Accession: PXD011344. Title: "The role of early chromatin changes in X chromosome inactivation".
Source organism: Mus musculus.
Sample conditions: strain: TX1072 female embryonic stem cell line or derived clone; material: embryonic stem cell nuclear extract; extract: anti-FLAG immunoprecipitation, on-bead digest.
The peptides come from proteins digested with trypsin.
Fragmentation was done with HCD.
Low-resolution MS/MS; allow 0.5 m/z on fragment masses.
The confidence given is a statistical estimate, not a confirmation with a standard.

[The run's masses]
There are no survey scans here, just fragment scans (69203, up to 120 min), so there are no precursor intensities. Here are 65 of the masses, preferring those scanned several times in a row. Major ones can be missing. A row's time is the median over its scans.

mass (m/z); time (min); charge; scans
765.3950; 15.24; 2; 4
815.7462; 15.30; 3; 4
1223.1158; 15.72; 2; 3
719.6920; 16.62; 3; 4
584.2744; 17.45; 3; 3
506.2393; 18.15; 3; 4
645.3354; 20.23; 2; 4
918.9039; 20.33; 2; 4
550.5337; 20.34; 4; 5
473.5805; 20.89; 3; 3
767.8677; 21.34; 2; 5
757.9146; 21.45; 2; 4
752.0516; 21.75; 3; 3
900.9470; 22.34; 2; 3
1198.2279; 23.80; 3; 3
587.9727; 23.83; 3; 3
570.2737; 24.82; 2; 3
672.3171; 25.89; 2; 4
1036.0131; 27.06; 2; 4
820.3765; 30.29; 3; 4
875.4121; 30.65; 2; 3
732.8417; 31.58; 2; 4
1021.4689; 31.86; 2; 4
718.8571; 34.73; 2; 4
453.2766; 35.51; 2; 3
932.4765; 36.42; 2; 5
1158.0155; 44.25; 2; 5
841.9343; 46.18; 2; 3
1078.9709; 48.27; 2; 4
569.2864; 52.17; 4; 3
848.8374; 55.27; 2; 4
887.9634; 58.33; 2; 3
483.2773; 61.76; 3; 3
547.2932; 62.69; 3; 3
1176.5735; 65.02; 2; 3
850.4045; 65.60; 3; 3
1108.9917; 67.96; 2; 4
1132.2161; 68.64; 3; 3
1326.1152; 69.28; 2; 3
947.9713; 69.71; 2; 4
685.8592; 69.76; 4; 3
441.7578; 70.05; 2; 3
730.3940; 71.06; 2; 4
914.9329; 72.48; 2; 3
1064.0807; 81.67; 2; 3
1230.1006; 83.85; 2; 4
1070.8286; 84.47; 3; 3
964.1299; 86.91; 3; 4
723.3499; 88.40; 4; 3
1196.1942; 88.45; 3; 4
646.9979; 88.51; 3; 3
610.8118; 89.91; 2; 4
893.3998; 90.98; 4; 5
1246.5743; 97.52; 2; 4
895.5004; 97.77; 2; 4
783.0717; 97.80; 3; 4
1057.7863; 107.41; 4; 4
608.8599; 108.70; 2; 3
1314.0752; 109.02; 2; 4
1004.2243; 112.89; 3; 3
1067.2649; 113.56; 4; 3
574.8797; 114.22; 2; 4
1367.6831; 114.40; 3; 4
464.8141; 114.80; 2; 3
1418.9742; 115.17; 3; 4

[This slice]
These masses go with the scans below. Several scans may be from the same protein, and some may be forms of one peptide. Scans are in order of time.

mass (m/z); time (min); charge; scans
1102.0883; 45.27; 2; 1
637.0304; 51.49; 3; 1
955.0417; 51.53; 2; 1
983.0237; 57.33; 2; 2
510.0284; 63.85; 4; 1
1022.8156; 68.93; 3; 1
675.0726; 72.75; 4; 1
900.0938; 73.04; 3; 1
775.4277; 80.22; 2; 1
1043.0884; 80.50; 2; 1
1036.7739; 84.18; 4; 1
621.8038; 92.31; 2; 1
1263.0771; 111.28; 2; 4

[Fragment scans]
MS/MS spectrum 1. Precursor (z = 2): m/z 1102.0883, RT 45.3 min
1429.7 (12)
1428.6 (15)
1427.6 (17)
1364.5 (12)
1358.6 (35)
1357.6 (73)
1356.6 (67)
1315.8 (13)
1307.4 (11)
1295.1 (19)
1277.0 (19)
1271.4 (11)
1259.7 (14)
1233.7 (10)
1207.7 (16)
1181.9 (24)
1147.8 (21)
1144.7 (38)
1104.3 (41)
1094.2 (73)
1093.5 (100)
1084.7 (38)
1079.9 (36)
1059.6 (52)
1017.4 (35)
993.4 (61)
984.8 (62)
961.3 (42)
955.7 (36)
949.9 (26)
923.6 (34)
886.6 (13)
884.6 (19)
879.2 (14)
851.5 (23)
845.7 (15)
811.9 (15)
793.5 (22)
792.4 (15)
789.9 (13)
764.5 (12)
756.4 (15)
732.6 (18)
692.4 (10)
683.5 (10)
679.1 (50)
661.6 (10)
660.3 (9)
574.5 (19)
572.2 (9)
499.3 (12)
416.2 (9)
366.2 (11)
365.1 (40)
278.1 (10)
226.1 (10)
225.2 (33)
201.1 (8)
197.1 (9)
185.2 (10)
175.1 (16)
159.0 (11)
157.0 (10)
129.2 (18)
Fragment annotation:
a1	129.2
y1-H2O	157.0
y1	175.1
y5	574.5
b10	1059.6
precursor-H2O++	1093.5
y10	1144.7
y11	1259.7
Peptide call: RSTQGVTLTDLQEAEKTIGR (80%)
Source protein: Protein phosphatase 1 regulatory subunit 12A (Ppp1r12a, Q9DBR7), if the peptide is right

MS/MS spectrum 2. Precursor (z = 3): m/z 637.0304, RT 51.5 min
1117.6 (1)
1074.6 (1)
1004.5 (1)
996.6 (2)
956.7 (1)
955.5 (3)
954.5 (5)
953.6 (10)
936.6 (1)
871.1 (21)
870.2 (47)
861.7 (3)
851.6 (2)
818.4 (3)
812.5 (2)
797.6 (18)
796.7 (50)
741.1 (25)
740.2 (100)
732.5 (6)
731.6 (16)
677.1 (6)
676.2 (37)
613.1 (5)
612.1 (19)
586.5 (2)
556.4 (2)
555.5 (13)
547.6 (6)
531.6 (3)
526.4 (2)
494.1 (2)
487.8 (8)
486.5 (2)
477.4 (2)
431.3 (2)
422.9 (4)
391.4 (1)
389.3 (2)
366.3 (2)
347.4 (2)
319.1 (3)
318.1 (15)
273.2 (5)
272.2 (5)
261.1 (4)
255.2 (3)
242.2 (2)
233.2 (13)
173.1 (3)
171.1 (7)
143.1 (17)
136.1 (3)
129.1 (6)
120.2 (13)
Fragment annotation:
imm(F)	120.2
a2	143.1
b2	171.1
y2-NH3	255.2
y2	272.2
b3	318.1
b4	431.3
y8++	477.4
y9++	555.5
y10++	612.1
y11++	676.2
y12++	740.2
y13++	796.7
y14++	870.2
y8	953.6
y8 M+1	954.5
Peptide call: GLFIQQLRPTQNLQPR (99%)
Source protein: Death-associated protein kinase 1 (Dapk1, Q80YE7)

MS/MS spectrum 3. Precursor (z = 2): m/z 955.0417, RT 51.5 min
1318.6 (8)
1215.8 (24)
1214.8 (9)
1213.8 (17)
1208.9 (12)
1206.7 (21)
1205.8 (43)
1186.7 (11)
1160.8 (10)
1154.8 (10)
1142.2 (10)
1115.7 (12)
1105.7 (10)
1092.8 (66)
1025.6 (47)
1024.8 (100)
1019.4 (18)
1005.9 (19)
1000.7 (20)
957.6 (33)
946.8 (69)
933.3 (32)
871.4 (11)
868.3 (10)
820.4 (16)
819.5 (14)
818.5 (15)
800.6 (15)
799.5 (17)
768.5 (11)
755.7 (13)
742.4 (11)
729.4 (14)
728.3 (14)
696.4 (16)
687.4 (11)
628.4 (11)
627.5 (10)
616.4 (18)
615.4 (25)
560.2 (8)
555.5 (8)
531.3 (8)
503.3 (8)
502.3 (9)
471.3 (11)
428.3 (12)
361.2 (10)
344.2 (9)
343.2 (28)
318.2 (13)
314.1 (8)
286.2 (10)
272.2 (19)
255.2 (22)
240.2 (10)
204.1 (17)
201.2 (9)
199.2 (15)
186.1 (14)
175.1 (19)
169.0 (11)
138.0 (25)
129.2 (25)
The same neutral mass as scan 2, in a different charge state and at about the same time. Recurring here: that scan's b3, y2 and y9++.
Fragment annotation:
y1	175.1
y2-NH3	255.2
y2	272.2
b3	318.2
a5	531.3
y9++	555.5
y5	627.5
b6	687.4
y6 or b13++	755.7
b10	1154.8
Peptide call: GLFIQQLRPTQNLQPR (90%)
Source protein: Death-associated protein kinase 1 (Dapk1, Q80YE7)

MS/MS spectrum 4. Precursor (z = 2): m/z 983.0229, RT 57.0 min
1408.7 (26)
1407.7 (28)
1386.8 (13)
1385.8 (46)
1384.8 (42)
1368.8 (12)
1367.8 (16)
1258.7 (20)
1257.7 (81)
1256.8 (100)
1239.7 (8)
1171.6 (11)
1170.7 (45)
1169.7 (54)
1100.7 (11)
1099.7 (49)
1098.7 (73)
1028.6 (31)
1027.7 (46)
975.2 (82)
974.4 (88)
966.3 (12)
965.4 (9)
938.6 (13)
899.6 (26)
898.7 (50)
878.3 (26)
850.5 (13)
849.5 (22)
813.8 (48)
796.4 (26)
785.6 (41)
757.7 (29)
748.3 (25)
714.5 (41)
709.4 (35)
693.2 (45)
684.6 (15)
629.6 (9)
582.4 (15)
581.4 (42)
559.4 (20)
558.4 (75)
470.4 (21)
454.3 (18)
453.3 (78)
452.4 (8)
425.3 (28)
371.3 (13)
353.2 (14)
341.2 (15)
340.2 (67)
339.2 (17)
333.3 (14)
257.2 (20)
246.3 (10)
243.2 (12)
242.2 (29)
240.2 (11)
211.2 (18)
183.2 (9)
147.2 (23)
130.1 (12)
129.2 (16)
Fragment annotation:
y1-H2O	129.2
y1	147.2
y2	246.3
y3	333.3
y6	558.4
y6 M+1	559.4
y8	785.6
b8-H2O	849.5
y9	898.7
y9 M+1	899.6
b9	938.6
precursor-H2O++	974.4
y10	1027.7
y10 M+1	1028.6
y11	1098.7
y11 M+1	1099.7
b13	1407.7
b13 M+1	1408.7
Peptide call: PVQMQ[Deamidated]QPGAELVKPGASVK (25%) or PVQ[Deamidated]MQQPGAELVKPGASVK (10%) or PVQMQQ[Deamidated]PGAELVKPGASVK (10%)
Source protein: Fd (A2NXE8), if the peptide is right

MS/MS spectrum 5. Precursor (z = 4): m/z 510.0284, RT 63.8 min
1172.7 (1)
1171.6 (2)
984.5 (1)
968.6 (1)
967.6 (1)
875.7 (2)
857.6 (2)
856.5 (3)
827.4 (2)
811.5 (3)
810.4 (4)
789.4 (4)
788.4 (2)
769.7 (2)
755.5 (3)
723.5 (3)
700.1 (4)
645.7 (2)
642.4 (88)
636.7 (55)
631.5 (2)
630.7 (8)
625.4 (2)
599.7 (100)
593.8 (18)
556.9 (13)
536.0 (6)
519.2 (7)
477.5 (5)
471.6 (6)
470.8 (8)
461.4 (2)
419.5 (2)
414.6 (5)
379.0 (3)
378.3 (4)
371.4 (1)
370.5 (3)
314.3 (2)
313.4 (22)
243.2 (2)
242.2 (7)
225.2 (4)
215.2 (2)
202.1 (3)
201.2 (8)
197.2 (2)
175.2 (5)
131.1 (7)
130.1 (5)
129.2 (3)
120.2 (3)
Fragment annotation:
imm(F)	120.2
y1	175.2
b2-NH3	225.2
b2	242.2
y4++	313.4
y7++	470.8
y13+++	556.9
y14-NH3+++ or y14-H2O+++	593.8
y14+++	599.7
y4	625.4
y10++	642.4
y11++	700.1
y5-NH3	723.5
y6-NH3	810.4
y6	827.4
Peptide call: LQQIRDTLEISDFFRR (99%)
Source protein: Inositol-trisphosphate 3-kinase A (Itpka, Q8R071)

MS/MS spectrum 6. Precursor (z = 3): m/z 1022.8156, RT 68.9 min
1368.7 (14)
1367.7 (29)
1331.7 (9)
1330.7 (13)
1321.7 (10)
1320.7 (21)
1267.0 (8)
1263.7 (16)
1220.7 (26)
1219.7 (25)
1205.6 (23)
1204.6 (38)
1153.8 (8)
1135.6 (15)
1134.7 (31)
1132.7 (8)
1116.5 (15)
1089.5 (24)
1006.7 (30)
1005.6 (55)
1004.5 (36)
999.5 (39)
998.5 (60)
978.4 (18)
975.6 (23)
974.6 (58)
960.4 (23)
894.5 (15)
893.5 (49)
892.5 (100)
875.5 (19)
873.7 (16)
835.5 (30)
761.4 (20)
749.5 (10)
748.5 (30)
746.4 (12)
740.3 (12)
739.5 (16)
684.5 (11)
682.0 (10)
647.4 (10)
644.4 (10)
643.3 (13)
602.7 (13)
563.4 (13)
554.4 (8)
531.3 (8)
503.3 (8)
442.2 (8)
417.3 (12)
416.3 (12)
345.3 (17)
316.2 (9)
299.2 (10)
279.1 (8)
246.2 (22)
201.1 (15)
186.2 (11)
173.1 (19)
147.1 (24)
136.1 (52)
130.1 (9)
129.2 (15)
Fragment annotation:
y1-H2O	129.2
imm(Y)	136.1
y1	147.1
a2 or y3++	173.1
b2	201.1
y2	246.2
y3	345.3
y4	416.3
y5	563.4
b11++	684.5
y7	748.5
y7 M+1	749.5
b6	761.4
y8	835.5
b7	875.5
y9	892.5
y9 M+1	893.5
b8	974.6
b8 M+1	975.6
y10	1005.6
y10 M+1	1006.7
b9	1089.5
b19++	1116.5
y11	1134.7
y11 M+1	1135.6
y21++	1153.8
b10	1204.6
b10 M+1	1205.6
y12	1263.7
y13	1320.7
y13 M+1	1321.7
b11	1367.7
b11 M+1	1368.7
Peptide call: TVFRQENVDDYYDTGEELGSGQFAVVK (99%)
Source protein: Death-associated protein kinase 1 (Dapk1, Q80YE7)

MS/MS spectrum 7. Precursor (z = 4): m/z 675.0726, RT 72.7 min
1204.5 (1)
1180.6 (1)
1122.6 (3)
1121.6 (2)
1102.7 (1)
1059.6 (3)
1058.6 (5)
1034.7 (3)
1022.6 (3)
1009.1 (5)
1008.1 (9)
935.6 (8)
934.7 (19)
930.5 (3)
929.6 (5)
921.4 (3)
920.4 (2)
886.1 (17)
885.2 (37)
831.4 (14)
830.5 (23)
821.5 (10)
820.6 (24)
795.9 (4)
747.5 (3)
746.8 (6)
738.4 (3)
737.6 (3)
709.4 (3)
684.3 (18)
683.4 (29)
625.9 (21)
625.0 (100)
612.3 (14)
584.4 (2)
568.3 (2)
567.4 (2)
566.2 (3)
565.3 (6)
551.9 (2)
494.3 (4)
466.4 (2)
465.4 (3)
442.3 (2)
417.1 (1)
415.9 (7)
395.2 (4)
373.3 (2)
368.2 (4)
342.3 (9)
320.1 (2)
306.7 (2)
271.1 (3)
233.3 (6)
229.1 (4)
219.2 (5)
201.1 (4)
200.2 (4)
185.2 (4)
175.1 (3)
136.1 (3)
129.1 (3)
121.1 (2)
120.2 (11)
Fragment annotation:
imm(F)	120.2
a1	129.1
imm(Y)	136.1
y1	175.1
b5++	233.3
b3	271.1
b6++	306.7
b7++	342.3
b4	368.2
y3	395.2
b8++	415.9
y4	494.3
y5	565.3
y5 M+1	566.2
b6	612.3
y11++	625.0
b7	683.4
y14++	820.6
b8	830.5
b8 M+1	831.4
y15++	885.2
b9	929.6
b9 M+1	930.5
y16++	934.7
y17++	1008.1
b10	1058.6
b10 M+1	1059.6
Peptide call: RGGPPFAFVEFEDPRDAEDAVYGR (99%)
Source protein: Serine/arginine-rich splicing factor 1 (Srsf1, Q6PDM2)

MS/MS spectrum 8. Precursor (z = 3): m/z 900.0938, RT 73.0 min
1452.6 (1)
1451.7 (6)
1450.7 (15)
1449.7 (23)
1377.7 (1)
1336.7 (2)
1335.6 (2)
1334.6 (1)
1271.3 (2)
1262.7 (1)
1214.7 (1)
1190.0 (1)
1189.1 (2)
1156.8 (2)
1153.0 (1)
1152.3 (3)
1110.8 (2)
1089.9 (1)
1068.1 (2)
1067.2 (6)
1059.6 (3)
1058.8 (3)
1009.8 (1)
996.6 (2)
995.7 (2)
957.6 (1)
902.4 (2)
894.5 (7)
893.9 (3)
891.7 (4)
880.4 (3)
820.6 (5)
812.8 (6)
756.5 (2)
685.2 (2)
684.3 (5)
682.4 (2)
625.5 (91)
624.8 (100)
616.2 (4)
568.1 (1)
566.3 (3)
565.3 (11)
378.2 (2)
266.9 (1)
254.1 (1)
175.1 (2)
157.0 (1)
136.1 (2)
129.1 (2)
Fragment annotation:
a1	129.1
y3-NH3	378.2
y5	565.3
y5 M+1	566.3
y11++	624.8
y12++	682.4
y14++	820.6
y8	880.4
precursor-H2O+++	893.9
b19++	1067.2
b21++	1152.3
y23++	1271.3
b12	1334.6
b13	1449.7
b13 M+1	1450.7
Peptide call: RGGPPFAFVEFEDPRDAEDAVYGR selected as M+1 (70%)
Source protein: Serine/arginine-rich splicing factor 1 (Srsf1, Q6PDM2), if the peptide is right

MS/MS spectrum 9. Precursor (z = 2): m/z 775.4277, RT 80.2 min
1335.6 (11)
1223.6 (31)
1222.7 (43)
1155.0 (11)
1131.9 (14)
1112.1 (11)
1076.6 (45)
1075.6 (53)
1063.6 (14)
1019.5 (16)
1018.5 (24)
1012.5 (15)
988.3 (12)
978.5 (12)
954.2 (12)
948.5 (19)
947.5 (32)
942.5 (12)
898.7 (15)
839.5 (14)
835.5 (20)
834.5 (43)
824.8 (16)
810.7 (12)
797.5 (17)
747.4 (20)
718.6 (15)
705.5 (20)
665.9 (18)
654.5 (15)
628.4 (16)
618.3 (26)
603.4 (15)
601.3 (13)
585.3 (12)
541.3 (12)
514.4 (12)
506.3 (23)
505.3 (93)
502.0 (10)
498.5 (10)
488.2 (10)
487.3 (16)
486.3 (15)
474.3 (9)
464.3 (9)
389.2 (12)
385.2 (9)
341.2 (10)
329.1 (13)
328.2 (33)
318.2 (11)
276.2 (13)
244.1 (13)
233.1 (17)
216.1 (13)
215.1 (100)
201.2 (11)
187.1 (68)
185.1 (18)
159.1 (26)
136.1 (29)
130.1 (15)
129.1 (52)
Fragment annotation:
y1-H2O	129.1
a2	187.1
b2	215.1
b3	328.2
y9++	474.3
y5-H2O	487.3
y5	505.3
y5 M+1	506.3
b5-H2O	514.4
b6-H2O	585.3
y6-NH3	601.3
b6	603.4
y6	618.3
y7	747.4
y8	834.5
y8 M+1	835.5
y9	947.5
y9 M+1	948.5
y10	1018.5
y10 M+1	1019.5
y11	1075.6
y11 M+1	1076.6
y12	1222.7
y12 M+1	1223.6
y13	1335.6
Peptide call: TLLFGALSEIPSSSK (99%)
Source protein: Treslin (Ticrr, Q8BQ33)

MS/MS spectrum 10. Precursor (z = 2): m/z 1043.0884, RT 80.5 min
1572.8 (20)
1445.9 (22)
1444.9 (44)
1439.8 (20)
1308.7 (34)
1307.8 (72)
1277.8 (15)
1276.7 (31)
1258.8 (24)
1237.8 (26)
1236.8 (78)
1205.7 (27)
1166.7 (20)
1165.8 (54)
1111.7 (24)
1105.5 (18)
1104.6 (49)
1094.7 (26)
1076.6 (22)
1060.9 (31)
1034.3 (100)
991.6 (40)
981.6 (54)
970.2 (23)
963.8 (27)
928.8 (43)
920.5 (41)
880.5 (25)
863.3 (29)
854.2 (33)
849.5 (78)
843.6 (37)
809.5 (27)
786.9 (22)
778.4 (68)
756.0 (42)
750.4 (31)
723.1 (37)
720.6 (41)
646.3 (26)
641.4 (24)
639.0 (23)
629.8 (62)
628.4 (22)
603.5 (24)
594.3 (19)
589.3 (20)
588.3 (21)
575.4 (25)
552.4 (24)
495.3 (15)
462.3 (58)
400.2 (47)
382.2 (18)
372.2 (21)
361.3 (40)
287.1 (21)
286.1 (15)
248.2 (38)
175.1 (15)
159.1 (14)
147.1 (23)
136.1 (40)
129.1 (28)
Fragment annotation:
y1-H2O	129.1
imm(Y)	136.1
y1	147.1
b2	159.1
y2	248.2
b4	287.1
y3	361.3
a5	372.2
b5-H2O	382.2
b5	400.2
y4	462.3
b6-H2O	495.3
b7-H2O	552.4
y5	575.4
b14++	603.5
y6-H2O	628.4
b15++	639.0
b8	641.4
y6	646.3
b16++	720.6
y14++	723.1
a9	750.4
b17++	756.0
b9	778.4
y16++	786.9
y7	809.5
y17++	843.6
b10	849.5
b19++	863.3
y8	880.5
b11	920.5
y19++	928.8
b21++	970.2
y9	981.6
b12	991.6
precursor-H2O++	1034.3
y10	1094.7
b13	1104.6
b13 M+1	1105.5
y11	1165.8
y11 M+1	1166.7
b14	1205.7
y12	1236.8
y12 M+1	1237.8
b15-H2O	1258.8
b15	1276.7
b15 M+1	1277.8
y13	1307.8
y13 M+1	1308.7
b16	1439.8
y14	1444.9
y14 M+1	1445.9
y16	1572.8
Peptide call: ASAGLLGAHAAAITAYALTLTK (99%)
Source protein: Complement C4-B (C4b, P01029) (or a close relative)

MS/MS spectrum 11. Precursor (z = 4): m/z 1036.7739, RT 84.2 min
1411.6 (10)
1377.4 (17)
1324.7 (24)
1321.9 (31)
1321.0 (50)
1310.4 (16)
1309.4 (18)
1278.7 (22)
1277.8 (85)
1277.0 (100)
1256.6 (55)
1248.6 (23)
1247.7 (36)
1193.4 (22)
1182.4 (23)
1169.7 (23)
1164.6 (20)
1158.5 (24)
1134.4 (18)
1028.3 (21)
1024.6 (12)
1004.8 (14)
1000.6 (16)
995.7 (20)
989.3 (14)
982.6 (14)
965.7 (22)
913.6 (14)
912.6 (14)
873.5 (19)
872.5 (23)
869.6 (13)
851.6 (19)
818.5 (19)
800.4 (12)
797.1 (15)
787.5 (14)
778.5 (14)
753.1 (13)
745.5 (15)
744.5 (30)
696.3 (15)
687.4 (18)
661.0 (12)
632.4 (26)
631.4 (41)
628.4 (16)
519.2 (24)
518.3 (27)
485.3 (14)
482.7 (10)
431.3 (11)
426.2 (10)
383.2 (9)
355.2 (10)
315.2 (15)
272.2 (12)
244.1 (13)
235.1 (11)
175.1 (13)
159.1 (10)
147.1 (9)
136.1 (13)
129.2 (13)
Fragment annotation:
imm(Y)	136.1
a2	147.1
b2 or y1	175.1
b3-H2O	244.1
b4-H2O	315.2
y3	431.3
y4	518.3
y5	631.4
b15++	661.0
y6	744.5
y6 M+1	745.5
b17++	753.1
y22+++	851.6
y7	872.5
y8-H2O	982.6
y8	1000.6
b22++	1004.8
a13 or y32-H2O+++	1164.6
y35+++	1247.7
y22++	1277.0
Peptide call: SSSAASGSYGHLSAGALSPAFTFPHPINPVAYQQILSQQR selected as M+1 (55%) or SSSAASGSYGHLSAGALSPAFTFPHPIN[Deamidated]PVAYQQILSQQR (15%) or SSSAASGSYGHLSAGALSPAFTFPHPINPVAYQ[Deamidated]QILSQQR (5%) or SSSAASGSYGHLSAGALSPAFTFPHPINPVAYQQ[Deamidated]ILSQQR (5%)
Source protein: Zinc finger protein GLI2 (Gli2, Q0VGT2)

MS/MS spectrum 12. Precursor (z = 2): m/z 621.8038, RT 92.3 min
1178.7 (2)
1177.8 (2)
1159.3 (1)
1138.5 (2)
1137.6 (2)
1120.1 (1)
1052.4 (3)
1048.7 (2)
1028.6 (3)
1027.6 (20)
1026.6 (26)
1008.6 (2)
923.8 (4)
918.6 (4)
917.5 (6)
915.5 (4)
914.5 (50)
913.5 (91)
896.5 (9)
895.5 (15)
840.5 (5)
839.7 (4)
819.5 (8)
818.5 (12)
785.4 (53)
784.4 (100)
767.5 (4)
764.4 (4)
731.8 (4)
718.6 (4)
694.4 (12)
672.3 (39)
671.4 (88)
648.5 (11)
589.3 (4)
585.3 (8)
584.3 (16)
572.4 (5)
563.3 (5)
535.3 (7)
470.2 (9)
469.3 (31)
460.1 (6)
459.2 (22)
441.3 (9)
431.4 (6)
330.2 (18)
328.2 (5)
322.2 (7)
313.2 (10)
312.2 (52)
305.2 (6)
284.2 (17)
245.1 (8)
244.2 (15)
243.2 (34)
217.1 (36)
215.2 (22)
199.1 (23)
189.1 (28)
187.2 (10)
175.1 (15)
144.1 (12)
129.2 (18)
Fragment annotation:
y1	175.1
a2	189.1
b2-H2O	199.1
b2	217.1
y2-NH3	305.2
b3-H2O	312.2
y2	322.2
b3	330.2
a4	431.4
b4-H2O	441.3
b4	459.2
b4 M+1	460.1
y3	469.3
y3 M+1	470.2
b5	572.4
y4	584.3
y4 M+1	585.3
y5	671.4
y5 M+1	672.3
y6-NH3	767.5
y6	784.4
y6 M+1	785.4
y7-H2O	895.5
y7	913.5
y7 M+1	914.5
y8-H2O	1008.6
y8	1026.6
y8 M+1	1027.6
Peptide call: DTLEISDFFR (99%)
Source protein: Inositol-trisphosphate 3-kinase A (Itpka, Q8R071)

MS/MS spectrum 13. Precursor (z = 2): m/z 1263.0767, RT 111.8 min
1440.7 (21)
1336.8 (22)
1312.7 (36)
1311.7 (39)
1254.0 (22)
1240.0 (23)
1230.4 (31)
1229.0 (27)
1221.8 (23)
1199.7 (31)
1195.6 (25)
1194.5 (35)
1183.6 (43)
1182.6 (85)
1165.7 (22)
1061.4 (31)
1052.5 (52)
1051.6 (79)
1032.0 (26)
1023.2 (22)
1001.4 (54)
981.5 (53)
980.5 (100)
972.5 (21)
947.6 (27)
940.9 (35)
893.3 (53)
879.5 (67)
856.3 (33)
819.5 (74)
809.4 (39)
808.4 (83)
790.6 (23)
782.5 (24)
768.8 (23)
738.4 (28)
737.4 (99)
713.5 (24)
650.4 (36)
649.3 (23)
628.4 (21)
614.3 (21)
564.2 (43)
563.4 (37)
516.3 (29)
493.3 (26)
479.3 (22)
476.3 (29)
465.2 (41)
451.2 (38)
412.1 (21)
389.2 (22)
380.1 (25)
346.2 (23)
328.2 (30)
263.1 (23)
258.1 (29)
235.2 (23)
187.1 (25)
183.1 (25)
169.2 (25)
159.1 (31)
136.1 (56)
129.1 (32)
Fragment annotation: nothing assigned
Peptide call: none found

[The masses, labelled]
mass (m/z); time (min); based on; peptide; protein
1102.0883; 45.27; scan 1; RSTQGVTLTDLQEAEKTIGR (uncertain); Ppp1r12a, if the peptide is right
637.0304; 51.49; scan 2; GLFIQQLRPTQNLQPR; Dapk1
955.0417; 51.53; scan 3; GLFIQQLRPTQNLQPR; Dapk1
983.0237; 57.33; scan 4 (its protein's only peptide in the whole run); PVQMQ[Deamidated]QPGAELVKPGASVK (only a guess); Fd (A2NXE8), if the peptide is right (rests on one peptide)
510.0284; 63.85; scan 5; LQQIRDTLEISDFFRR; Itpka
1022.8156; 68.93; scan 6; TVFRQENVDDYYDTGEELGSGQFAVVK; Dapk1
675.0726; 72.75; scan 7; RGGPPFAFVEFEDPRDAEDAVYGR; Srsf1
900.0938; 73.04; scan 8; RGGPPFAFVEFEDPRDAEDAVYGR selected as M+1 (uncertain); Srsf1, if the peptide is right
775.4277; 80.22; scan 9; TLLFGALSEIPSSSK; Ticrr
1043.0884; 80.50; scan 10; ASAGLLGAHAAAITAYALTLTK; C4b (or a close relative)
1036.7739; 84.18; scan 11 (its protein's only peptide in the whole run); SSSAASGSYGHLSAGALSPAFTFPHPINPVAYQQILSQQR selected as M+1 (modification uncertain); Gli2 (rests on one peptide)
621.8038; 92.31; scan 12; DTLEISDFFR; Itpka
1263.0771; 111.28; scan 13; not assigned; -

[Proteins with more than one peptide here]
- Scans 2, 3 and 6: 2 peptides of Death-associated protein kinase 1 (Dapk1, Q80YE7). These scans cover residues 2-28 and 672-687 of its 1442 residues.
- Scans 5 and 12: 2 peptides of Inositol-trisphosphate 3-kinase A (Itpka, Q8R071). These scans cover residues 375-390 of its 459 residues.